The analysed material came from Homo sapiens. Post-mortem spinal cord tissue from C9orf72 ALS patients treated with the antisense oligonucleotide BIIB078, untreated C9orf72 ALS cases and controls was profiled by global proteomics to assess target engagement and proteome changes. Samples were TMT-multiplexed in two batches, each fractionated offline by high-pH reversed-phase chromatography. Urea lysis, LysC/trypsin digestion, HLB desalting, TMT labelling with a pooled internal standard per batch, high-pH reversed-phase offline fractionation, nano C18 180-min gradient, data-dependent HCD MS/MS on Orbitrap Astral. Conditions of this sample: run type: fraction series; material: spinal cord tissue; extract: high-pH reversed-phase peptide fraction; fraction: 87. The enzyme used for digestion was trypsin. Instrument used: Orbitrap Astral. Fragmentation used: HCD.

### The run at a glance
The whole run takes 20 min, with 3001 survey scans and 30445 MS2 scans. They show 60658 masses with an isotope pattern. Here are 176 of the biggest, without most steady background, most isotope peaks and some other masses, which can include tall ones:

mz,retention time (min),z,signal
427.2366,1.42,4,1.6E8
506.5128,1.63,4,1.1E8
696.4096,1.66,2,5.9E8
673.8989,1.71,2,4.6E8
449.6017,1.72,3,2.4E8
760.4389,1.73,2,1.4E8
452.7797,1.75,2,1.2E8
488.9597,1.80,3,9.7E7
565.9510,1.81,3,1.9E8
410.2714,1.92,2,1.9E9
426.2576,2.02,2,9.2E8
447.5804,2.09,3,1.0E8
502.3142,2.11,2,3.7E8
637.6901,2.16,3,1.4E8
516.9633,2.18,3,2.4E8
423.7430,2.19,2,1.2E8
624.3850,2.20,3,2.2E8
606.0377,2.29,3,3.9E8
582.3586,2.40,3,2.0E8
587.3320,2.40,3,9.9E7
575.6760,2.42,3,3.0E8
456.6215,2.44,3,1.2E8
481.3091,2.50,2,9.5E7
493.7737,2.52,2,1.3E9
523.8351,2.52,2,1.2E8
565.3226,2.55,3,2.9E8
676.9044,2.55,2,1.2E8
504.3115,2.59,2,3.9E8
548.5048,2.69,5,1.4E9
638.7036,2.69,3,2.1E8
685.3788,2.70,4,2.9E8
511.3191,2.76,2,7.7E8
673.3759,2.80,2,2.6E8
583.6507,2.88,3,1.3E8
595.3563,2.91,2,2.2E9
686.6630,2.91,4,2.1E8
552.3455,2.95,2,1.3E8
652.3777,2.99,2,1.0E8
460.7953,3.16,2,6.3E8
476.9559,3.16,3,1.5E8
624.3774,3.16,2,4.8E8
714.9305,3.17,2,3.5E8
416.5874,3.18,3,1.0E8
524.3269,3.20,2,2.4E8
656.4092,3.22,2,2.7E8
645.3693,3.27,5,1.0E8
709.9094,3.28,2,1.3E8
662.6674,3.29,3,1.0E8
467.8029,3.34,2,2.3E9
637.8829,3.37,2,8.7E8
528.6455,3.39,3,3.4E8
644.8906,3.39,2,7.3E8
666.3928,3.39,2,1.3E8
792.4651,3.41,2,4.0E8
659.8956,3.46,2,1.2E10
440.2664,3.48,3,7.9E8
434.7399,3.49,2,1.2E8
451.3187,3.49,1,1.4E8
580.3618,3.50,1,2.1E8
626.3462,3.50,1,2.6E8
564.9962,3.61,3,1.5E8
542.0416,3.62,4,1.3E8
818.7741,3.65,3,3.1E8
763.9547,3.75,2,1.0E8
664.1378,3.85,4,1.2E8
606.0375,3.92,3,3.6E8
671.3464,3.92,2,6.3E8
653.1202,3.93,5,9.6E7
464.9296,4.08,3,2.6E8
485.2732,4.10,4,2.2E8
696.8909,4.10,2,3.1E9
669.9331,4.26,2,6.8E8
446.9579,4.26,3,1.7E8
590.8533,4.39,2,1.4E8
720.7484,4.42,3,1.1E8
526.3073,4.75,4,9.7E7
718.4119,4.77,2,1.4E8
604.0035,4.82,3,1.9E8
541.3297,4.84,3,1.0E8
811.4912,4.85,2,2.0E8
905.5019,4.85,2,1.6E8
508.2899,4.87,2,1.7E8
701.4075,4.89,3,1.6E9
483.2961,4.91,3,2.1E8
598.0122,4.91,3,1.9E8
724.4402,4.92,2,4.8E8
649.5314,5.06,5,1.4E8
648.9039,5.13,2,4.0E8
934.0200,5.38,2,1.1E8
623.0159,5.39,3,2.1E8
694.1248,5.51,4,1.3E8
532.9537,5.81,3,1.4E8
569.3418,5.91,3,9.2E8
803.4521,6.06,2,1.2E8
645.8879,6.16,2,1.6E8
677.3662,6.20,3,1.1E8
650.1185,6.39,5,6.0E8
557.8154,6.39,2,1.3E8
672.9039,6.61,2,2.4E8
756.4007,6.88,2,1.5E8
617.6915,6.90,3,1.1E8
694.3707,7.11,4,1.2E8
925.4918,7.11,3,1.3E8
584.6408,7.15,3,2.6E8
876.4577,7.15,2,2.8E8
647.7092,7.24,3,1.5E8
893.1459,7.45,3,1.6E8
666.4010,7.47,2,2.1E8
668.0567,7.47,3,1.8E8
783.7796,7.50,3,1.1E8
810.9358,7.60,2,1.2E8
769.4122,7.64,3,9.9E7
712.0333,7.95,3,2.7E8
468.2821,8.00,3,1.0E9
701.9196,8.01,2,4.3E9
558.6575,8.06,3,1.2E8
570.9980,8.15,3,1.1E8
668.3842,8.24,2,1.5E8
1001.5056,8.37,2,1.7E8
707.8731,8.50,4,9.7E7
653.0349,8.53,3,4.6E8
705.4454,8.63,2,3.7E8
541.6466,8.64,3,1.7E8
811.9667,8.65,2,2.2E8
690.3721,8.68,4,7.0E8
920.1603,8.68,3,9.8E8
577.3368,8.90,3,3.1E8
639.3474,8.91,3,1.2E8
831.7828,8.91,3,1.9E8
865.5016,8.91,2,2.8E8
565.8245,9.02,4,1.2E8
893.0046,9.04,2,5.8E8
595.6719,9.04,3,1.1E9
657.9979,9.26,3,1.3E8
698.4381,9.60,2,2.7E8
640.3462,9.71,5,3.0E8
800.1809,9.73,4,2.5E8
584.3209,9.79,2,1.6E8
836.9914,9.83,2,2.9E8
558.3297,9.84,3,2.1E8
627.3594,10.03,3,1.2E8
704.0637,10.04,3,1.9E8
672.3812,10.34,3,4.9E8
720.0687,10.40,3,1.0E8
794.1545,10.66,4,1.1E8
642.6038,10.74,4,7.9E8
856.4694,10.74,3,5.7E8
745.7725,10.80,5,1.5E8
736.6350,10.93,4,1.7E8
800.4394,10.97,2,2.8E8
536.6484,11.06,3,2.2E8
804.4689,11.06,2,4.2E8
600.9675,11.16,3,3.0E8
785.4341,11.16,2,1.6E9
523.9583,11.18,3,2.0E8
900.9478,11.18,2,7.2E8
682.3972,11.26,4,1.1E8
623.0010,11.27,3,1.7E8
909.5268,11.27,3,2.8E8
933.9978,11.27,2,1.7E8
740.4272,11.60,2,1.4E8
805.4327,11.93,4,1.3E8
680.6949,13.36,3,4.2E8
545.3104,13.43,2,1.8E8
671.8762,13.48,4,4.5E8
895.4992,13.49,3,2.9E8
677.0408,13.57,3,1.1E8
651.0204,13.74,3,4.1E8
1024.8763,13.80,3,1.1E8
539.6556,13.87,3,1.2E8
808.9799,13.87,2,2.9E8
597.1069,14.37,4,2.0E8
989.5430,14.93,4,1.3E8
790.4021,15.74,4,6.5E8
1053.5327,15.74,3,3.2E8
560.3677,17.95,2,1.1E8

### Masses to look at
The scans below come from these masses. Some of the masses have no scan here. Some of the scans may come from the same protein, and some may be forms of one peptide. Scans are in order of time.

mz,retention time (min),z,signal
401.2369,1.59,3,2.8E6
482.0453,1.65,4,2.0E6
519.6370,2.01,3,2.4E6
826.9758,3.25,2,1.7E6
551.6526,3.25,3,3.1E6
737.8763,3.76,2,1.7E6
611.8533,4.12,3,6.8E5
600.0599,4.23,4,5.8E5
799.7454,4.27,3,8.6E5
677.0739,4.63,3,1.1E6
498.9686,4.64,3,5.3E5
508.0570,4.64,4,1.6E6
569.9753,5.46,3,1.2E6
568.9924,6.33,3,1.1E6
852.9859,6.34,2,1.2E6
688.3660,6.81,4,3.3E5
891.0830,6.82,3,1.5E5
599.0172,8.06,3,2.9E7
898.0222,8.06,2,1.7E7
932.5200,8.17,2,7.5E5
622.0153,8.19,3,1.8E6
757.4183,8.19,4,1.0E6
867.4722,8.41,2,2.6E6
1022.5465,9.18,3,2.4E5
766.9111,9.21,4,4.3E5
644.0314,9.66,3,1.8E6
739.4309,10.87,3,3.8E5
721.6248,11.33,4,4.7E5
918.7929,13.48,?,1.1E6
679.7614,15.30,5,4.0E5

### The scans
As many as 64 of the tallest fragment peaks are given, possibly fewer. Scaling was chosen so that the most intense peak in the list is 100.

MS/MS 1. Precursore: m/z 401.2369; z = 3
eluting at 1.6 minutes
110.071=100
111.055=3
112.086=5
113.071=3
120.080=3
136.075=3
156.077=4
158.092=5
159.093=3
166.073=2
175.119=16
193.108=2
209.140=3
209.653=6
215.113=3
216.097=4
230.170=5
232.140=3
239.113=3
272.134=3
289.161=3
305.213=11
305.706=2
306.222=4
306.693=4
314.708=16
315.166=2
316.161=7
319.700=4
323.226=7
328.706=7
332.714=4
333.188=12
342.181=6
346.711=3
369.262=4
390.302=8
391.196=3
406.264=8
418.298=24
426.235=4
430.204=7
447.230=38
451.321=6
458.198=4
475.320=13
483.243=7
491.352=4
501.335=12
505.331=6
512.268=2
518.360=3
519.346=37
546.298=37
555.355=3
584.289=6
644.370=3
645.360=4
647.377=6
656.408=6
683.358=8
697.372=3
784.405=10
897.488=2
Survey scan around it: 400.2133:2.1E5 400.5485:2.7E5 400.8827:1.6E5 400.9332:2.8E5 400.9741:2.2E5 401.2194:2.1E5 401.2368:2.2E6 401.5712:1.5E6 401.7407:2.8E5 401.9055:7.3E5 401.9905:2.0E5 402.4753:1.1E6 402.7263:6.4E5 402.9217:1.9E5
Peptide call: [+304.2071]-LTHVNTGR
Probability: 0.99
Interpreted peaks: imm. H at 110.071 | imm. R-NH3 at 112.086 | y1-NH3 at 158.092 | y1 at 175.119 | y2-NH3 at 215.113 | internal NT at 216.097 | y2 at 232.140 | internal TH at 239.113 | tag ion at 305.213 | internal VNT at 315.166 | y3-NH3 at 316.161 | b3-H2O^2 at 319.700 | b3^2 at 328.706 | y3 at 333.188 | y6^2 at 342.181 | a1 at 390.302 | b1 at 418.298 | y4-NH3 at 430.204 | y4 at 447.230 | a2 at 491.352 | b2-H2O at 501.335 | b2 at 519.346 | y5 at 546.298 | b3 at 656.408 | y6 at 683.358 | y7 at 784.405

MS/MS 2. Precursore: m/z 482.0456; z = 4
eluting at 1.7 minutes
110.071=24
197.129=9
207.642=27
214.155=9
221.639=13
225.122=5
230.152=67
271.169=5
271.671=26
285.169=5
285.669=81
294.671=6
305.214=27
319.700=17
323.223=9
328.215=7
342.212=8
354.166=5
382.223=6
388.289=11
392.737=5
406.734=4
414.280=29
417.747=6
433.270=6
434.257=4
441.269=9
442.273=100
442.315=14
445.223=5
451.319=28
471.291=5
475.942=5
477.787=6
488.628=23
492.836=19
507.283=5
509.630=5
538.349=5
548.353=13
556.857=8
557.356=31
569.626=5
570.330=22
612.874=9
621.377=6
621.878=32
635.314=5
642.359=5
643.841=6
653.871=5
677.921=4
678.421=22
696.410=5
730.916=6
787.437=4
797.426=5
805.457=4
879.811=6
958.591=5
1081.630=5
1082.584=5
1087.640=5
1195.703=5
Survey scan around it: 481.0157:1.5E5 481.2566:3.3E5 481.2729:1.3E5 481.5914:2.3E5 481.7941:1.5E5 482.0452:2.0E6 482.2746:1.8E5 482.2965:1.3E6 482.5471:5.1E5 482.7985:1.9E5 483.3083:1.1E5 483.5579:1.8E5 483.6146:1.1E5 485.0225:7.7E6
Peptide call: [+304.2071]-HQLEETK[+304.2071]K[+304.2071]
Probability: 0.99
Interpreted peaks: imm. H at 110.071 | b1^2 at 221.639 | b2^2 at 285.669 | tag ion at 305.214 | b3^2 at 342.212 | b4^2 at 406.734 | a1 at 414.280 | b1 at 442.273 | y2^2 at 442.315 | y1 at 451.319 | p-NH3^4 at 477.787 | y3^2 at 492.836 | y4-H2O^2 at 548.353 | y4^2 at 557.356 | b2 at 570.330 | y5-H2O^2 at 612.874 | y5^2 at 621.878 | y6^2 at 678.421

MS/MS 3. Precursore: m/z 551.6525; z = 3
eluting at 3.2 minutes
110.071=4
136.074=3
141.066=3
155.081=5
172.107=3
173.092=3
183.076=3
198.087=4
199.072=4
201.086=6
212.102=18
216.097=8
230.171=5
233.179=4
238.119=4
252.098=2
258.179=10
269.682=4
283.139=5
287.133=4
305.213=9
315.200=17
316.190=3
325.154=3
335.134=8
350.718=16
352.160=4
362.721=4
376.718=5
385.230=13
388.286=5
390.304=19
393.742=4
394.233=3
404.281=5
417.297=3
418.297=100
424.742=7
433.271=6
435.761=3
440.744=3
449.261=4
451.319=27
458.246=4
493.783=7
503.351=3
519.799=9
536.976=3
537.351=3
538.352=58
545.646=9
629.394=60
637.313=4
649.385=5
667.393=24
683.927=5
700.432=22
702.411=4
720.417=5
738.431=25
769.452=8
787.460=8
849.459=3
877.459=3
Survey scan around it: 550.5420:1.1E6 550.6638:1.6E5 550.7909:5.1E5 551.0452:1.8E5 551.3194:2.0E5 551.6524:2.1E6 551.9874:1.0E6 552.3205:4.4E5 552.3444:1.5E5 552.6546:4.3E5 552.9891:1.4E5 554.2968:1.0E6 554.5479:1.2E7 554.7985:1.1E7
Peptide call: [+304.2071]-IPNASQAESK[+304.2071]
Probability: 0.99
Interpreted peaks: internal AE-CO at 173.092 | internal AE-H2O at 183.076 | internal SQ-H2O at 198.087 | internal AE at 201.086 | internal PN at 212.102 | internal SQ at 216.097 | y2^2 at 269.682 | internal PNA at 283.139 | internal ASQ at 287.133 | tag ion at 305.213 | a1 at 390.304 | b1 at 418.297 | y5-H2O^2 at 424.742 | y1 at 451.319 | y2 at 538.352 | p-H2O^3 at 545.646 | b3 at 629.394 | y3-H2O at 649.385 | y3 at 667.393 | b4 at 700.432 | y4-H2O at 720.417 | y4 at 738.431 | b5-H2O at 769.452 | b5 at 787.460 | y5-NH3 at 849.459

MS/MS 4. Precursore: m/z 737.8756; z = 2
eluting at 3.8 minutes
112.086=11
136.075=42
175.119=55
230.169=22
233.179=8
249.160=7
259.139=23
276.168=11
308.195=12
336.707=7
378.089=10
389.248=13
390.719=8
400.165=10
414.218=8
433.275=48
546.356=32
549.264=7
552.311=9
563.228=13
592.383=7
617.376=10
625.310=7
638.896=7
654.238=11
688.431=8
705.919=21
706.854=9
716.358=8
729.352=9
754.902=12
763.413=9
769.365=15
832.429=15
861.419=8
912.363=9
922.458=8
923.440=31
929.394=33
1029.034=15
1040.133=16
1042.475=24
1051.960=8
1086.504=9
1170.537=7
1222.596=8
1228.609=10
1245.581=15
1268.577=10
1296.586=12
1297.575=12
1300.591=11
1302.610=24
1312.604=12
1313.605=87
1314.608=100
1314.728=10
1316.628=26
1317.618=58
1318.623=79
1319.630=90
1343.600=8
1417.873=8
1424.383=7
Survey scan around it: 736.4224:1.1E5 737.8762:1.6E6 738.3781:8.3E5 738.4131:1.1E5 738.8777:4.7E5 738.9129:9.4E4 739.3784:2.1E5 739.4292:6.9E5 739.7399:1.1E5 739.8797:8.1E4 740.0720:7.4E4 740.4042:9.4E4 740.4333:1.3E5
Peptide call: [+304.2071]-QLC[+57.0215]GC[+57.0215]YLTR
Probability: 0.99
Interpreted peaks: imm. R-NH3 at 112.086 | imm. Y at 136.075 | y1 at 175.119 | y2-NH3 at 259.139 | y2 at 276.168 | internal C[+57.0215]GC[+57.0215] at 378.089 | y3 at 389.248 | b1 at 433.275 | b2 at 546.356 | y4 at 552.311 | p-NH3^2 at 729.352 | b4 at 763.413 | y6 at 769.365 | y7-NH3 at 912.363 | b5 at 923.440 | y7 at 929.394 | y8 at 1042.475 | b6 at 1086.504

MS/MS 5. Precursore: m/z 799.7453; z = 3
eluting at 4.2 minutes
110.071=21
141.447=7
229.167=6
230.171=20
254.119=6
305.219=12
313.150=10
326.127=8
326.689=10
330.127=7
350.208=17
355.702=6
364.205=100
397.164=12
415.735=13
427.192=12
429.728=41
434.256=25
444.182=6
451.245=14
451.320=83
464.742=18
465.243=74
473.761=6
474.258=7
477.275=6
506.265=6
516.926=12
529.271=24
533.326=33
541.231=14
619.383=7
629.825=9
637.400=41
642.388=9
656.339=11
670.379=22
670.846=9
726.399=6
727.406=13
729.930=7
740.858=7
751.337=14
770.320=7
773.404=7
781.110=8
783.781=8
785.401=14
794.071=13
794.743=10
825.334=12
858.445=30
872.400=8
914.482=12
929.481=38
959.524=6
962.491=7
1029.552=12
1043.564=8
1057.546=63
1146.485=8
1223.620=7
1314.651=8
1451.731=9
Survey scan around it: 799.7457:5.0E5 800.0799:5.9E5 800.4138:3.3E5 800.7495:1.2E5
Peptide call: [+304.2071]-EVHGMAQPSQNNYWK[+304.2071]
Probability: 0.99
Interpreted peaks: imm. H at 110.071 | internal QPS at 313.150 | internal HGM at 326.127 | b3-H2O^2 at 326.689 | b4^2 at 364.205 | internal HGMA at 397.164 | internal PSQN at 427.192 | b5^2 at 429.728 | b1 at 434.256 | internal SQNN at 444.182 | y1 at 451.320 | b6^2 at 465.243 | y5-NH3^2 at 506.265 | b7^2 at 529.271 | b2 at 533.326 | y2 at 637.400 | a3 at 642.388 | b3 at 670.379 | y8^2 at 670.846 | b4 at 727.406 | p-NH3^3 at 794.071 | b5 at 858.445 | b13-NH3^2 at 872.400 | b6 at 929.481 | a7 at 1029.552 | b7 at 1057.546 | b9-H2O at 1223.620 | y9-NH3 at 1451.731

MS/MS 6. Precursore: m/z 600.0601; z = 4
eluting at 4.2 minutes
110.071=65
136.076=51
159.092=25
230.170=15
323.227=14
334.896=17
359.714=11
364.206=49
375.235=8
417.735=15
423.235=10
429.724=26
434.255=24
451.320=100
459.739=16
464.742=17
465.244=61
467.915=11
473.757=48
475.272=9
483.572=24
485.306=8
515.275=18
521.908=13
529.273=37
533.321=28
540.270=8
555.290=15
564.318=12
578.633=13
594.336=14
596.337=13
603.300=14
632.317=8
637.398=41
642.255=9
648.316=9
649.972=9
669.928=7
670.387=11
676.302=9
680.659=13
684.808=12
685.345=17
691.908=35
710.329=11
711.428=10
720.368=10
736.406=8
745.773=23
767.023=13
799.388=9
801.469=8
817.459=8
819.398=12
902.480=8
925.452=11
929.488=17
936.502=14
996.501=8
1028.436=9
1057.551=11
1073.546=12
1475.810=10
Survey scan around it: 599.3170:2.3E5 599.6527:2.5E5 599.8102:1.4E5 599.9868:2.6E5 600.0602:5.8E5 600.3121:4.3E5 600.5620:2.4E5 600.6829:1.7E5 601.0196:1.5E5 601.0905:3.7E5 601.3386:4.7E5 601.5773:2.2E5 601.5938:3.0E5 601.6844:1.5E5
Same neutral mass as scan 5, at another charge and at about the same time. The peaks in common include scan 5's b4^2, b5^2, b6, b6^2, b7, b7^2, y1 and y2.
Peptide call: [+304.2071]-EVHGMAQPSQNNYWK[+304.2071]
Probability: 0.99
Interpreted peaks: imm. H at 110.071 | imm. Y at 136.076 | imm. W at 159.092 | b4^2 at 364.206 | b5^2 at 429.724 | b1 at 434.255 | y1 at 451.320 | b6^2 at 465.244 | b7^2 at 529.273 | b2 at 533.321 | y2 at 637.398 | b3 at 670.387 | b10^2 at 685.345 | b12^2 at 799.388 | b6 at 929.488 | b7 at 1057.551

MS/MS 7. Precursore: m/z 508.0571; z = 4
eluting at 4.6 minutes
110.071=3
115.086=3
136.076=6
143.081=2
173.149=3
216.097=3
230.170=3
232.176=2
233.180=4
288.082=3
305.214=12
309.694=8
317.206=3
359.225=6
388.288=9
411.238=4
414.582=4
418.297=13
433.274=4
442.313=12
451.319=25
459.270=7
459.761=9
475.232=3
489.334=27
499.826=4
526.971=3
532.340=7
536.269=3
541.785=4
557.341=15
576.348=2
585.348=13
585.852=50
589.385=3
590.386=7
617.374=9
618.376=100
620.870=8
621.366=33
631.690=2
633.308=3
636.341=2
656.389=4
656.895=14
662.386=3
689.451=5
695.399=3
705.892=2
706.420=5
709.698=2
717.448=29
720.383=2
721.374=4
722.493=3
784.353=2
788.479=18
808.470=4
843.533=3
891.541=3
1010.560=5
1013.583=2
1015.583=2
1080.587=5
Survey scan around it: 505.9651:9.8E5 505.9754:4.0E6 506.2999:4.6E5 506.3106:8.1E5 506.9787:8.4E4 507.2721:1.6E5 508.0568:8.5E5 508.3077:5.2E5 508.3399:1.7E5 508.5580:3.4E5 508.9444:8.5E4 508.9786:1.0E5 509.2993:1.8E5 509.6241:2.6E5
Peptide call: [+304.2071]-LAEVAAGDDK[+304.2071]K[+304.2071]
Probability: 0.99
Interpreted peaks: internal AA-CO at 115.086 | internal AA at 143.081 | internal GDD at 288.082 | tag ion at 305.214 | y6^3 at 414.582 | b1 at 418.297 | y2^2 at 442.313 | y1 at 451.319 | b2 at 489.334 | y3^2 at 499.826 | y4^2 at 557.341 | y5^2 at 585.852 | a3 at 590.386 | b3 at 618.376 | y6^2 at 621.366 | y7^2 at 656.895 | a4 at 689.451 | y8^2 at 706.420 | b4 at 717.448 | internal GDDK[+304.2071] at 720.383 | b5 at 788.479

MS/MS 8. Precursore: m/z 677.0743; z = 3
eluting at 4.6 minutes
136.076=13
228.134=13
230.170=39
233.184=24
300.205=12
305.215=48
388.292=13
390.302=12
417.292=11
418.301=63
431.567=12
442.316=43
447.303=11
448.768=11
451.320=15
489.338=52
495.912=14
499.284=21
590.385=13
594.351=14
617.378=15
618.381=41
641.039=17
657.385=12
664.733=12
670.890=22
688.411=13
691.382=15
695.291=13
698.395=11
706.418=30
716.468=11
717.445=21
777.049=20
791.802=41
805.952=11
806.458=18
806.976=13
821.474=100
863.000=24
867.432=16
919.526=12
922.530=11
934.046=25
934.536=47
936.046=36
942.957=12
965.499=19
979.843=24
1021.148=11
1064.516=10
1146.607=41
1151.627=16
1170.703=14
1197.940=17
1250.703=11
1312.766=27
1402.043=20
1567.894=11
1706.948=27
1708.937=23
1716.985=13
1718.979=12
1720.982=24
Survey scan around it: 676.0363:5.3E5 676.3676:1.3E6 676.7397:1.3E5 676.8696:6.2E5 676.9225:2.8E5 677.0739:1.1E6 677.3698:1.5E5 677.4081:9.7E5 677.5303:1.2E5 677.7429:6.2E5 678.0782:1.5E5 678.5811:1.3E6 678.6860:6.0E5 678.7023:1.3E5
The same neutral mass as scan 7, in a different charge state and at about the same time. The peaks in common include that scan's b1, b2, b3, b4, y1, y2^2 and y8^2.
Peptide call: [+304.2071]-LAEVAAGDDK[+304.2071]K[+304.2071]
Probability: 0.99
Interpreted peaks: tag ion at 305.215 | a1 at 390.302 | b1 at 418.301 | y2^2 at 442.316 | y1 at 451.320 | b2 at 489.338 | a3 at 590.385 | b3 at 618.381 | y8^2 at 706.418 | b4 at 717.445 | y10^2 at 806.458 | b9 at 1146.607 | y5 at 1170.703 | y7 at 1312.766

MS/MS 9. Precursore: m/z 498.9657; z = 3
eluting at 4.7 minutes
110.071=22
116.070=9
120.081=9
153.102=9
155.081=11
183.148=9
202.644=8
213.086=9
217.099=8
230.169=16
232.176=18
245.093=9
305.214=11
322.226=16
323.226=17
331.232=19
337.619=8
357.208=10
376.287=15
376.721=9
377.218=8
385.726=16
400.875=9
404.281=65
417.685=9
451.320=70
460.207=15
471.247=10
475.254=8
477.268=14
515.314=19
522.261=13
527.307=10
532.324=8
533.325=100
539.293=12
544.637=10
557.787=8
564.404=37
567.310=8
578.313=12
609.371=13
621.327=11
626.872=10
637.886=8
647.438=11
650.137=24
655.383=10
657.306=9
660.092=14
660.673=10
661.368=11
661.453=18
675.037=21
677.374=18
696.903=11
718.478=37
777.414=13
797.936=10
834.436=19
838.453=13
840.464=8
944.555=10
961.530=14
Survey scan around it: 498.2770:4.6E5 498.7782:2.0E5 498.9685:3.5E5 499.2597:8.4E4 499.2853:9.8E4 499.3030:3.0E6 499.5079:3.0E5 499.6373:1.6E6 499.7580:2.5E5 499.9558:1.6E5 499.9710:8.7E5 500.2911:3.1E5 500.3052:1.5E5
Peptide call: [+304.2071]-VEPM[+15.9949]GPLK[+304.2071]
Probability: 0.99
Interpreted peaks: internal GP at 155.081 | internal PM[+15.9949]-CO at 217.099 | internal PM[+15.9949] at 245.093 | tag ion at 305.214 | y3^2 at 331.232 | a1 at 376.287 | b1 at 404.281 | y1 at 451.320 | b2-H2O at 515.314 | b2 at 533.325 | y2 at 564.404 | y3 at 661.453 | y4 at 718.478 | b4 at 777.414 | b5 at 834.436

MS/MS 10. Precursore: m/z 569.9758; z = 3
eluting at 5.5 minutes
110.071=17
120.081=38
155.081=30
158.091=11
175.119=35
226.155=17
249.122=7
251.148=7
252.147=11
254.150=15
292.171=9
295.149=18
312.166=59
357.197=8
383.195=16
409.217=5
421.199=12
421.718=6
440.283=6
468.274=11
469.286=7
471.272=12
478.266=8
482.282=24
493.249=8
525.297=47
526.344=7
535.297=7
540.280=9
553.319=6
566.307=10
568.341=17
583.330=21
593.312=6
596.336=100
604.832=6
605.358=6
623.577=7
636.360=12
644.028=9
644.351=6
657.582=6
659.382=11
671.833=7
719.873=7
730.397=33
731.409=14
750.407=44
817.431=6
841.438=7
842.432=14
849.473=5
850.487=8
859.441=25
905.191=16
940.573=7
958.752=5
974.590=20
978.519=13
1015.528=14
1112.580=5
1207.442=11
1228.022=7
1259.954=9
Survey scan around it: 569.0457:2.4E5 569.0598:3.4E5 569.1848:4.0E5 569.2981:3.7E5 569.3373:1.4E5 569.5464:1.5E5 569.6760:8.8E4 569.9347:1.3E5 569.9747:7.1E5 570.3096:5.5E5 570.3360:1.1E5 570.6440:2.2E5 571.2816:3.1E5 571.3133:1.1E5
Peptide call: [+304.2071]-YGAPGVEFTGLHR
Probability: 0.99
Interpreted peaks: imm. H at 110.071 | imm. F at 120.081 | internal PG at 155.081 | y1-NH3 at 158.091 | y1 at 175.119 | internal FT at 249.122 | internal LH at 251.148 | internal PGV at 254.150 | y5^2 at 292.171 | y2-NH3 at 295.149 | internal TGLH at 409.217 | a1 at 440.283 | b1 at 468.274 | y4 at 482.282 | b2 at 525.297 | y5-NH3 at 566.307 | a3 at 568.341 | y5 at 583.330 | b3 at 596.336 | y6 at 730.397 | b5 at 750.407 | y7-H2O at 841.438 | b6 at 849.473 | y7 at 859.441 | b7 at 978.519 | y9 at 1015.528 | y10 at 1112.580

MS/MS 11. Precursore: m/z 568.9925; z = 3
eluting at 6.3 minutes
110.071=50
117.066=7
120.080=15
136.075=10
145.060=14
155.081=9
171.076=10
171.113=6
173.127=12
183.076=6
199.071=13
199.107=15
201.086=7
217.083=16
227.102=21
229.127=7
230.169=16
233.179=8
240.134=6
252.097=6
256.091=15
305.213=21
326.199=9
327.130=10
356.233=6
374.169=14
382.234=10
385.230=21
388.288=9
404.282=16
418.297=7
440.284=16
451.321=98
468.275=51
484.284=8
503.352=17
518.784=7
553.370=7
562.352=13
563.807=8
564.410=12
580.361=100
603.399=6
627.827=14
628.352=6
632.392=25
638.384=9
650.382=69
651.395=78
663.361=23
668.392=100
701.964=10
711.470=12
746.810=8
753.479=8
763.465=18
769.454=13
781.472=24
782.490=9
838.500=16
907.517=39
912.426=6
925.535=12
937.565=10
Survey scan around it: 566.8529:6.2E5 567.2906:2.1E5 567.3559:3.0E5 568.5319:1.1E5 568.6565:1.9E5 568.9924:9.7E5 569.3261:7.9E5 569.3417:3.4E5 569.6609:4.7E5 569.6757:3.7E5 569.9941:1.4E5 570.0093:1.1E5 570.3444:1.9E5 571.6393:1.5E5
Peptide call: [+304.2071]-YISIGSEAEK[+304.2071]
Probability: 0.99
Interpreted peaks: internal GS-CO at 117.066 | imm. Y at 136.075 | internal GS at 145.060 | internal IG at 171.113 | internal EA-H2O at 183.076 | internal SE-H2O at 199.071 | internal EA at 201.086 | internal SE at 217.083 | tag ion at 305.213 | y3^2 at 326.199 | a1 at 440.284 | y1 at 451.321 | b1 at 468.275 | a2 at 553.370 | y2-H2O at 562.352 | y2 at 580.361 | b3-H2O at 650.382 | y3 at 651.395 | b3 at 668.392 | a4 at 753.479 | b4-H2O at 763.465 | b4 at 781.472 | b5 at 838.500 | b6-H2O at 907.517 | b6 at 925.535
Another precursor seems to contribute: [+304.2071]-VVEHPEFLK[+304.2071] (3+, m/z 569.34): b2 at 503.352 | b3 at 632.392 | y3 at 711.470 | b4 at 769.454 | y5 at 937.565

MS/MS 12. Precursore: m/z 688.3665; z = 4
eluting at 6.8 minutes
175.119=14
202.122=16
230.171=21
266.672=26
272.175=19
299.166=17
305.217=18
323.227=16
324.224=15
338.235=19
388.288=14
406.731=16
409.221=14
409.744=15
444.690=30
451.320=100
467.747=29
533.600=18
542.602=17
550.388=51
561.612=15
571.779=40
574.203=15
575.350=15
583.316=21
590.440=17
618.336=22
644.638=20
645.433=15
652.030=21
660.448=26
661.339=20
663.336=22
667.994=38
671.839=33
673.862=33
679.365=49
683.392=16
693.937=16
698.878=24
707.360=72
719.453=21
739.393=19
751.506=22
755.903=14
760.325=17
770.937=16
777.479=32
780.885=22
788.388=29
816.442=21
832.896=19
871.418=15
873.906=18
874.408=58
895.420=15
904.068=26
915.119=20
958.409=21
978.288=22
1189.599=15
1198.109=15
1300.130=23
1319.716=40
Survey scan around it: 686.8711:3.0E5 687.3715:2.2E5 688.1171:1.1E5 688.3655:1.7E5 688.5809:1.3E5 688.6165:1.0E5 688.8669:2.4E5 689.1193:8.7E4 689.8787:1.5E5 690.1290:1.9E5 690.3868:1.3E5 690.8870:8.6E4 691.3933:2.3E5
Peptide call: [+304.2071]-C[+57.0215]TLHPNDSLAM[+15.9949]EGPLSRVK[+304.2071] picked at isotope +1
Probability: 0.85
Interpreted peaks: tag ion at 305.217 | y1 at 451.320 | y2 at 550.388 | b7^2 at 571.779 | b9-NH3^2 at 663.336 | b9^2 at 671.839 | b3 at 679.365 | b10^2 at 707.360 | b11^2 at 780.885 | b4 at 816.442 | b13^2 at 873.906 | b13^2 isotope at 874.408 | y9-NH3 at 1319.716

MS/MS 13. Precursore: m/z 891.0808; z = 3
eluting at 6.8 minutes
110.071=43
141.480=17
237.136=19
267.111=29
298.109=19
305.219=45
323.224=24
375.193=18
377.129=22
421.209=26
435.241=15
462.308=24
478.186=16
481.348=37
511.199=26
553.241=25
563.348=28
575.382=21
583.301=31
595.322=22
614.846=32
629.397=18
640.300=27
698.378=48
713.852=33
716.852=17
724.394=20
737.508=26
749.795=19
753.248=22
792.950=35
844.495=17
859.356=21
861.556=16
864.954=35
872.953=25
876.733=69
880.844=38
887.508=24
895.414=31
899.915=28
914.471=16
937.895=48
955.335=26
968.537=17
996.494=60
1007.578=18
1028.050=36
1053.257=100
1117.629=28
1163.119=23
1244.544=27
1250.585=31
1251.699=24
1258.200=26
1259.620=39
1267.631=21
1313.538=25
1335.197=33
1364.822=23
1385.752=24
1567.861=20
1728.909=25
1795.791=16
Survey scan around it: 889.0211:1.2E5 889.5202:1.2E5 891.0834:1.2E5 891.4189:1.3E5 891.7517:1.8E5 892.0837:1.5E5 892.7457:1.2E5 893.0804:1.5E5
Peptide call: [+304.2071]-QGYAC[+57.0215]EVC[+57.0215]SFAC[+57.0215]HVSC[+57.0215]K[+304.2071]
Probability: 0.90
Interpreted peaks: imm. H at 110.071 | a2 at 462.308 | y7^2 at 583.301 | y3 at 698.378 | b4 at 724.394 | b13^2 at 937.895

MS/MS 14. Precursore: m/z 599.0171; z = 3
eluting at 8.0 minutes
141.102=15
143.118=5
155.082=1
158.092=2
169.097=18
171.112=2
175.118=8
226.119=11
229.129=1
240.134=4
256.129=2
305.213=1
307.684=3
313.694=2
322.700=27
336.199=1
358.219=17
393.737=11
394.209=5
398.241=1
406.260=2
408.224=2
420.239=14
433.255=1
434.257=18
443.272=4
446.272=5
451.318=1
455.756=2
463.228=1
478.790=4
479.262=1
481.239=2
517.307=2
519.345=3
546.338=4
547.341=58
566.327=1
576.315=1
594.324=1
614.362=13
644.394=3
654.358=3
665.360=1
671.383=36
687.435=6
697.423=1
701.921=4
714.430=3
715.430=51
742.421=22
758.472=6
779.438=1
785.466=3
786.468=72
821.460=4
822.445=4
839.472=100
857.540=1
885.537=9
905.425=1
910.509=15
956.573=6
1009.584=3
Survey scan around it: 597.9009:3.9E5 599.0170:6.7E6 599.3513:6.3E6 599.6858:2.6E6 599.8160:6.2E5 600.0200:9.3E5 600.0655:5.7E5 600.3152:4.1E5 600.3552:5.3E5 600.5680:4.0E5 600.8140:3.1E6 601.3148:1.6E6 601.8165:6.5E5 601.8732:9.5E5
Peptide call: [+304.2071]-ELPAAVAPAGPASLAR
Probability: 0.99
Interpreted peaks: internal PA-CO at 141.102 | internal AV-CO at 143.118 | internal GP at 155.082 | y1-NH3 at 158.092 | internal PA at 169.097 | internal AV at 171.112 | y1 at 175.118 | internal PAG at 226.119 | y2-NH3 at 229.129 | internal PAA at 240.134 | internal PAS at 256.129 | tag ion at 305.213 | y6^2 at 307.684 | y7^2 at 336.199 | internal PAGPA at 394.209 | a1 at 406.260 | y9^2 at 420.239 | b1 at 434.257 | y4 at 446.272 | y10^2 at 455.756 | internal PAGPAS at 481.239 | y5 at 517.307 | a2 at 519.345 | b2 at 547.341 | y6 at 614.362 | b3 at 644.394 | y7-NH3 at 654.358 | y7 at 671.383 | a4 at 687.435 | b4-H2O at 697.423 | b4 at 715.430 | y8 at 742.421 | a5 at 758.472 | b5 at 786.468 | y9-H2O at 821.460 | y9-NH3 at 822.445 | y9 at 839.472 | a6 at 857.540 | b6 at 885.537 | y10 at 910.509 | b7 at 956.573 | y11 at 1009.584

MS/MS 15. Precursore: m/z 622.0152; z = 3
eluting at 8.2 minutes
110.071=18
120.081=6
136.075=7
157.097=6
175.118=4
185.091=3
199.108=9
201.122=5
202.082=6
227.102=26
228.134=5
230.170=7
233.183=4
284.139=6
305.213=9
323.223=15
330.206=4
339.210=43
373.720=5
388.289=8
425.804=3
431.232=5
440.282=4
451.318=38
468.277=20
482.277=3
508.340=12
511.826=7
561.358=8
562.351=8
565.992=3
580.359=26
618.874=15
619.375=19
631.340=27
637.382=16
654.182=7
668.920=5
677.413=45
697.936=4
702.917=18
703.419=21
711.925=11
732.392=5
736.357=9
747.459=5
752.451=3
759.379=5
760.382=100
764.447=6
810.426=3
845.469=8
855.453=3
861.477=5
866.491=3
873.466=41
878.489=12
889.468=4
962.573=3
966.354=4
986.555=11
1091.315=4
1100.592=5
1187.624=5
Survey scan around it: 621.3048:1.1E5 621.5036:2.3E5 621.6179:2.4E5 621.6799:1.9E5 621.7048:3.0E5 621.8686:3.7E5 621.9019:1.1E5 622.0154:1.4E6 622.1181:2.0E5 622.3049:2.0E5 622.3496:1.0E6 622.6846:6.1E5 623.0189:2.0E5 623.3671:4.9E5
Peptide call: [+304.2071]-YYEILNSPEK[+304.2071]
Probability: 0.99
Interpreted peaks: imm. Y at 136.075 | internal SP-CO at 157.097 | internal SP at 185.091 | internal PE-CO at 199.108 | internal NS at 202.082 | internal PE at 227.102 | internal LN at 228.134 | tag ion at 305.213 | y3-H2O^2 at 330.206 | y3^2 at 339.210 | y4-H2O^2 at 373.720 | y5-NH3^2 at 431.232 | a1 at 440.282 | y1 at 451.318 | b1 at 468.277 | y2-H2O at 562.351 | y2 at 580.359 | b2 at 631.340 | y3 at 677.413 | a3 at 732.392 | b3 at 760.382 | y4 at 764.447 | a4 at 845.469 | b4-H2O at 855.453 | b4 at 873.466 | y5 at 878.489 | b5 at 986.555 | b6 at 1100.592 | b7 at 1187.624

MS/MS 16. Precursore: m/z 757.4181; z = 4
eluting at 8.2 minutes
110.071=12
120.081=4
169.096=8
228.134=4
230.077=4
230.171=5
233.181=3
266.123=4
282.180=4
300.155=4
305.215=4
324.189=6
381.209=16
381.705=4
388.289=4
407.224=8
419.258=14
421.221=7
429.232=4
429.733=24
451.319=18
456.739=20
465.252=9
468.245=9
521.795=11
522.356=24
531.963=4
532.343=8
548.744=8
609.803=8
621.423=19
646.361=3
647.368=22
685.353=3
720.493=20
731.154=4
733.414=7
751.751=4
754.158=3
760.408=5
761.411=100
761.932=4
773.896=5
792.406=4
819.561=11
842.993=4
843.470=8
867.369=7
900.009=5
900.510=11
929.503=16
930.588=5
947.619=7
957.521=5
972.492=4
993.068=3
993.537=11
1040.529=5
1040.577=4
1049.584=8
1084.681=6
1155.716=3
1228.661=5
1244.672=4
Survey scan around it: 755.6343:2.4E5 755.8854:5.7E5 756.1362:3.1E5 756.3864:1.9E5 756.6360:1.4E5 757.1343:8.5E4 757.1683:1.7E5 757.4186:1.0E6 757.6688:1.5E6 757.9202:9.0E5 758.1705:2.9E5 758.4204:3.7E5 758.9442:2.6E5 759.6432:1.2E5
Peptide call: [+304.2071]-NIDNPALADIYTEHAHQVVVAK[+304.2071]
Probability: 0.99
Interpreted peaks: imm. H at 110.071 | internal PA at 169.096 | internal QV at 228.134 | internal DN at 230.077 | internal HQ at 266.123 | internal PAL at 282.180 | internal LAD at 300.155 | tag ion at 305.215 | b1 at 419.258 | y1 at 451.319 | internal PALAD at 468.245 | y2 at 522.356 | b2 at 532.343 | y3 at 621.423 | b3 at 647.368 | y4 at 720.493 | a4 at 733.414 | b4 at 761.411 | y11^2 at 761.932 | y5 at 819.561 | y12^2 at 843.470 | y13^2 at 900.009 | y13^2 isotope at 900.510 | b6 at 929.503 | y6-NH3 at 930.588 | y6 at 947.619 | y14^2 at 957.521 | b16^2 at 1040.529 | y16-H2O^2 at 1040.577 | y16^2 at 1049.584 | y7 at 1084.681 | y8 at 1155.716 | b9 at 1228.661

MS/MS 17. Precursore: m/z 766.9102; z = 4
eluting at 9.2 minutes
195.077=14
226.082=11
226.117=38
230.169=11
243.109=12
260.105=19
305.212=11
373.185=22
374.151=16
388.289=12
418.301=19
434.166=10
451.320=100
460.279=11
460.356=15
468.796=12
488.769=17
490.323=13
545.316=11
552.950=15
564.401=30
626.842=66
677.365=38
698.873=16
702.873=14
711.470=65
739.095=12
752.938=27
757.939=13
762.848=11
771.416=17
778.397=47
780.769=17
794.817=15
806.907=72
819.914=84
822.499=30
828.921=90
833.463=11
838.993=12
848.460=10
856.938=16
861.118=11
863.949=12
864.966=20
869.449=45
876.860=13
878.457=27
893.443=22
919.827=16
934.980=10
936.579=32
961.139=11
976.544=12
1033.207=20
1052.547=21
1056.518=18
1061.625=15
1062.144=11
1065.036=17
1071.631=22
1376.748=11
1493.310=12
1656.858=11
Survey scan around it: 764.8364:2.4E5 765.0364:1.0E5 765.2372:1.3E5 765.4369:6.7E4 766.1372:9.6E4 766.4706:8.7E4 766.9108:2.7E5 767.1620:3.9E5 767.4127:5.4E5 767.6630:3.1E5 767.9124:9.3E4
Peptide call: [+304.2071]-IRGESELYTSDTVMQNPQFIK[+304.2071]
Probability: 0.99
Interpreted peaks: internal PQ at 226.117 | internal QN at 243.109 | internal MQ at 260.105 | tag ion at 305.212 | internal PQF at 373.185 | internal MQN at 374.151 | b1 at 418.301 | y1 at 451.320 | y5-NH3^2 at 460.279 | y5^2 at 468.796 | b6^2 at 488.769 | b7^2 at 545.316 | y2 at 564.401 | b8^2 at 626.842 | b9^2 at 677.365 | y3 at 711.470 | b11^2 at 778.397 | b12-H2O^2 at 819.914 | y4-NH3 at 822.499 | b12^2 at 828.921 | b13-H2O^2 at 869.449 | b13^2 at 878.457 | b14-H2O^2 at 934.980 | y5 at 936.579 | b6 at 976.544 | b16-NH3^2 at 1056.518 | b16^2 at 1065.036 | b7-H2O at 1071.631 | b12 at 1656.858

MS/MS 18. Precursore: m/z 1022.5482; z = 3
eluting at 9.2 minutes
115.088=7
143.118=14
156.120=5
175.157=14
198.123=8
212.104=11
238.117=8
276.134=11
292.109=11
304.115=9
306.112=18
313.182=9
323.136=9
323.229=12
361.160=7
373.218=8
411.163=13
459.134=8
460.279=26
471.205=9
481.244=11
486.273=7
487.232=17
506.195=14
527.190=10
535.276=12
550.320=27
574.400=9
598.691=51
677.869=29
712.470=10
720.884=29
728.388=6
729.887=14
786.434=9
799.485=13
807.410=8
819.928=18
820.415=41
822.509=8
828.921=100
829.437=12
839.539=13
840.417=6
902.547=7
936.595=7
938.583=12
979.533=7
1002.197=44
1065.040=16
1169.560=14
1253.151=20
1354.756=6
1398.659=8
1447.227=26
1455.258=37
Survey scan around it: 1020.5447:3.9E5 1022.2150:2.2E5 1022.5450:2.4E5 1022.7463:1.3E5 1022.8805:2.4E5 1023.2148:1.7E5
Peptide call: [+304.2071]-IRGESELYTSDTVMQNPQFIK[+304.2071] picked at isotope +1
Probability: 0.40
Interpreted peaks: internal TSD at 304.115 | y5-NH3^2 at 460.279 | internal MQNP at 471.205 | internal PQFI at 486.273 | internal NPQF at 487.232 | b2 at 574.400 | b10^2 at 720.884 | b12-H2O^2 at 819.928 | b12-NH3^2 at 820.415 | y4-NH3 at 822.509 | b12^2 at 828.921 | y4 at 839.539 | y5 at 936.595 | b16^2 at 1065.040

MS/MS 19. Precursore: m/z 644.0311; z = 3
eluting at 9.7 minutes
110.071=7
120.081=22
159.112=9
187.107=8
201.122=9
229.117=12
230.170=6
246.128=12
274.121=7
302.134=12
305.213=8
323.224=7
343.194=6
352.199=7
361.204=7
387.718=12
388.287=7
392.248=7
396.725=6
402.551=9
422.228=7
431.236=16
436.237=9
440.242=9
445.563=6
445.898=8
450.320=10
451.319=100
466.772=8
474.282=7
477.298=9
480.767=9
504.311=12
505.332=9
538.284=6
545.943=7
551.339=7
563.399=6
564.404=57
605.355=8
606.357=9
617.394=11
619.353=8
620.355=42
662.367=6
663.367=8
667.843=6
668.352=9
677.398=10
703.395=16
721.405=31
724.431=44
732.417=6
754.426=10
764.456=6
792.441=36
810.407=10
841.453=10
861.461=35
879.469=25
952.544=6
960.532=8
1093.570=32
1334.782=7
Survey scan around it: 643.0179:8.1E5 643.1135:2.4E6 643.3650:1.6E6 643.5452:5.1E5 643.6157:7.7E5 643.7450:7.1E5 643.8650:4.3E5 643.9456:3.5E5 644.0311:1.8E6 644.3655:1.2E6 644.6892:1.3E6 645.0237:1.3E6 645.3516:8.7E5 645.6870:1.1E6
Peptide call: [+304.2071]-SLDTASVDLC[+57.0215]IK[+304.2071]
Probability: 0.99
Interpreted peaks: internal SV-CO at 159.112 | internal SV at 187.107 | internal LD-CO at 201.122 | internal LD at 229.117 | internal LC[+57.0215]-CO at 246.128 | internal LC[+57.0215] at 274.121 | internal SVD at 302.134 | tag ion at 305.213 | b1 at 392.248 | y1 at 451.319 | b2 at 505.332 | y2 at 564.404 | b3 at 620.355 | b4-H2O at 703.395 | b4 at 721.405 | y3 at 724.431 | b5 at 792.441 | b6-H2O at 861.461 | b6 at 879.469 | y5 at 952.544 | b7-H2O at 960.532 | b8 at 1093.570

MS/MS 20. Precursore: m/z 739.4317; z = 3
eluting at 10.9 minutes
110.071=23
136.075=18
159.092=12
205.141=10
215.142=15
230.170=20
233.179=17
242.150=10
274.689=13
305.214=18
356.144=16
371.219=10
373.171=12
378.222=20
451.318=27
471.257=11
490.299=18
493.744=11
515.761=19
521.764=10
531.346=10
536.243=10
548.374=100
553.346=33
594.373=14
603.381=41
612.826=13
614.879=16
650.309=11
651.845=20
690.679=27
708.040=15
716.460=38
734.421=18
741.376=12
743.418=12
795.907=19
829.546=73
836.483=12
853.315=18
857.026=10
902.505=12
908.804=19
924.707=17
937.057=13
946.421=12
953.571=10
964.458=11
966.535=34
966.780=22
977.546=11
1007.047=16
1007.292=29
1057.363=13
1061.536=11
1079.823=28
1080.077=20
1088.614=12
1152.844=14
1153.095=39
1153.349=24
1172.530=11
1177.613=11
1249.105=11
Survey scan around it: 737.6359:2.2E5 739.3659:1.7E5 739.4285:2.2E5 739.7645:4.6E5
Peptide call: [+304.2071]-NALLLLPEEQQDPK[+304.2071]
Probability: 0.99
Interpreted peaks: y2^2 at 274.689 | tag ion at 305.214 | internal PEE at 356.144 | y1 at 451.318 | b2 at 490.299 | y2-NH3 at 531.346 | y2 at 548.374 | b3 at 603.381 | b4 at 716.460 | b5 at 829.546 | y5-NH3 at 902.505 | y7 at 1177.613

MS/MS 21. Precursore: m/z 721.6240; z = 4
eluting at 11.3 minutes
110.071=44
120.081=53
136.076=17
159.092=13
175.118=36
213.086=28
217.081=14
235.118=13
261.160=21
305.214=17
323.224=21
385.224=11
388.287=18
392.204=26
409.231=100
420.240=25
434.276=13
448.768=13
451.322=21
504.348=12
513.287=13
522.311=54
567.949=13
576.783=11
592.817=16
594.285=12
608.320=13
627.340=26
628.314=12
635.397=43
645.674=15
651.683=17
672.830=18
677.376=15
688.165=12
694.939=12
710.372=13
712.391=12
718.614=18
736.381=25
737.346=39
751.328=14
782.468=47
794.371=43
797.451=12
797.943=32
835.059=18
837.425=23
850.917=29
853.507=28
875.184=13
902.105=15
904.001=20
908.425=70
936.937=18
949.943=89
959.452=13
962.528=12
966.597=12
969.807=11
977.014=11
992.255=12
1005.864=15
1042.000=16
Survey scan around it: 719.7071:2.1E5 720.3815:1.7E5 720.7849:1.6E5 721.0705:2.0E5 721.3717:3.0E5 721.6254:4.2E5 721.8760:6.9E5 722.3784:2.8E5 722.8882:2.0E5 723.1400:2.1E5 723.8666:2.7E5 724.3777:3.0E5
Peptide call: [+304.2071]-DTSQTPLHC[+57.0215]ENLDTLAFILPHR picked at isotope +1
Probability: 0.99
Interpreted peaks: imm. H at 110.071 | imm. F at 120.081 | y1 at 175.118 | internal DT at 217.081 | internal PH at 235.118 | internal FI at 261.160 | tag ion at 305.214 | y3-NH3 at 392.204 | y3 at 409.231 | b1 at 420.240 | y4 at 522.311 | b8^2 at 592.817 | b3 at 608.320 | y5 at 635.397 | b9^2 at 672.830 | b4 at 736.381 | b10^2 at 737.346 | y6 at 782.468 | b11^2 at 794.371 | b5 at 837.425 | b12^2 at 850.917 | y7 at 853.507 | b13^2 at 908.425 | b14-H2O^2 at 949.943 | y8 at 966.597 | b16-H2O^2 at 1042.000

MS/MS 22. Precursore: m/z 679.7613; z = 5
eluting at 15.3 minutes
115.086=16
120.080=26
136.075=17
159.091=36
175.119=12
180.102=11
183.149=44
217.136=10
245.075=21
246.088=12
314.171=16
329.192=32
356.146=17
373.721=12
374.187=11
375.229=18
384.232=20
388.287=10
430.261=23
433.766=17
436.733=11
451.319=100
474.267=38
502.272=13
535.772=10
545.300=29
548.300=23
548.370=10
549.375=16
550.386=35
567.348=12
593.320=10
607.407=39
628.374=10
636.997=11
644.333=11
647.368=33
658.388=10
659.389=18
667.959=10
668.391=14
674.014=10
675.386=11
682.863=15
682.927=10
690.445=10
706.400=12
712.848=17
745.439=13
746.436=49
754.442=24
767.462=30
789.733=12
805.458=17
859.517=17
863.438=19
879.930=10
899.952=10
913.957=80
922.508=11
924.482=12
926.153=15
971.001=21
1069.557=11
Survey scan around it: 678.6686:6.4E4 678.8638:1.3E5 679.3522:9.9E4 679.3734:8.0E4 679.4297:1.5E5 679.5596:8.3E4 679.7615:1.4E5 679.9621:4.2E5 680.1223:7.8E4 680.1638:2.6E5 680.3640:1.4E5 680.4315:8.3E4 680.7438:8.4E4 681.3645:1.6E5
Peptide call: [+304.2071]-AGDVVLVIPFQNPEEQDEGWLM[+15.9949]GVK[+304.2071]
Probability: 0.90
Interpreted peaks: imm. F at 120.080 | imm. W at 159.091 | internal DVV at 314.171 | internal PEE at 356.146 | y1 at 451.319 | b3 at 548.300 | y2 at 550.386 | y3 at 607.407 | b4 at 647.368 | y4-CH4SO at 690.445 | b5 at 746.436 | y4 at 754.442 | b6 at 859.517

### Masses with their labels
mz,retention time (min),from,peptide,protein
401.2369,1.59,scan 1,[+304.2071]-LTHVNTGR,SDF2
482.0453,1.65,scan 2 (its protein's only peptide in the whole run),[+304.2071]-HQLEETK[+304.2071]K[+304.2071],OSBP (rests on one peptide)
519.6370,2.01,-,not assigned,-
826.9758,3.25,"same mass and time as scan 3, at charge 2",[+304.2071]-IPNASQAESK[+304.2071],YWHAZ
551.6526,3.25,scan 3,[+304.2071]-IPNASQAESK[+304.2071],YWHAZ
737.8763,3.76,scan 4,[+304.2071]-QLC[+57.0215]GC[+57.0215]YLTR,TMLHE
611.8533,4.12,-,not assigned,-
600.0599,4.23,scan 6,[+304.2071]-EVHGMAQPSQNNYWK[+304.2071],SDF2
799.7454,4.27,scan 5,[+304.2071]-EVHGMAQPSQNNYWK[+304.2071],SDF2
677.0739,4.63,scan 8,[+304.2071]-LAEVAAGDDK[+304.2071]K[+304.2071],YWHAZ
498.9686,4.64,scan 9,[+304.2071]-VEPM[+15.9949]GPLK[+304.2071],SEMA7A
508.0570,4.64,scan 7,[+304.2071]-LAEVAAGDDK[+304.2071]K[+304.2071],YWHAZ
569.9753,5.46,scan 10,[+304.2071]-YGAPGVEFTGLHR,LLGL1
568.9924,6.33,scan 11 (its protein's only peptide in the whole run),[+304.2071]-YISIGSEAEK[+304.2071],LNPEP (rests on one peptide)
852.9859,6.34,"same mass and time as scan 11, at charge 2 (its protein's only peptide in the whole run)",[+304.2071]-YISIGSEAEK[+304.2071],LNPEP (rests on one peptide)
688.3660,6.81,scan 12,[+304.2071]-C[+57.0215]TLHPNDSLAM[+15.9949]EGPLSRVK[+304.2071] picked at isotope +1,LLGL1
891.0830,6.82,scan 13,[+304.2071]-QGYAC[+57.0215]EVC[+57.0215]SFAC[+57.0215]HVSC[+57.0215]K[+304.2071],CDC42BPB
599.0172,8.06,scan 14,[+304.2071]-ELPAAVAPAGPASLAR,PGLS
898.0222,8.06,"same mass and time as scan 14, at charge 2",[+304.2071]-ELPAAVAPAGPASLAR,PGLS
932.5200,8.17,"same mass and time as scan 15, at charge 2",[+304.2071]-YYEILNSPEK[+304.2071],YWHAZ (or a close relative)
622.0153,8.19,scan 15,[+304.2071]-YYEILNSPEK[+304.2071],YWHAZ (or a close relative)
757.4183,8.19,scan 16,[+304.2071]-NIDNPALADIYTEHAHQVVVAK[+304.2071],WDR1
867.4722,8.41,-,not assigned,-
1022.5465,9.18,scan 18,[+304.2071]-IRGESELYTSDTVMQNPQFIK[+304.2071] picked at isotope +1 (only a guess),"SEMA7A, if the peptide is right"
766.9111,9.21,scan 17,[+304.2071]-IRGESELYTSDTVMQNPQFIK[+304.2071],SEMA7A
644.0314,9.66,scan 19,[+304.2071]-SLDTASVDLC[+57.0215]IK[+304.2071],TMLHE
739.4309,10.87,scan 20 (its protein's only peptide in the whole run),[+304.2071]-NALLLLPEEQQDPK[+304.2071],CNOT10 (rests on one peptide)
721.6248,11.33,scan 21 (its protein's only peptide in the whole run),[+304.2071]-DTSQTPLHC[+57.0215]ENLDTLAFILPHR picked at isotope +1,ENPP1 (rests on one peptide)
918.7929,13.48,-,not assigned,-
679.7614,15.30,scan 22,[+304.2071]-AGDVVLVIPFQNPEEQDEGWLM[+15.9949]GVK[+304.2071],BIN1

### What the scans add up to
- Scans 1, 5 and 6: 2 peptides of Stromal cell-derived factor 2 (SDF2, Q99470). These scans cover residues 94-101 and 175-189 of its 211 residues.
- Scans 3, 7, 8 and 15: 3 peptides of 14-3-3 protein zeta/delta (YWHAZ, P63104). These scans cover residues 106-115, 129-139 and 178-187 of its 245 residues. 1 of the peptides could also come from a close relative.
- Scans 4 and 19: 2 peptides of Trimethyllysine dioxygenase, mitochondrial (TMLHE, Q9NVH6). These scans cover residues 94-105 and 399-407 of its 421 residues.
- Scans 9 and 17: 2 peptides of Semaphorin-7A (SEMA7A, O75326). These scans cover residues 206-226 and 391-398 of its 666 residues. Scan 18 may belong here too.
- Scans 10 and 12: 2 peptides of Lethal(2) giant larvae protein homolog 1 (LLGL1, Q15334). These scans cover residues 61-73 and 636-654 of its 1064 residues.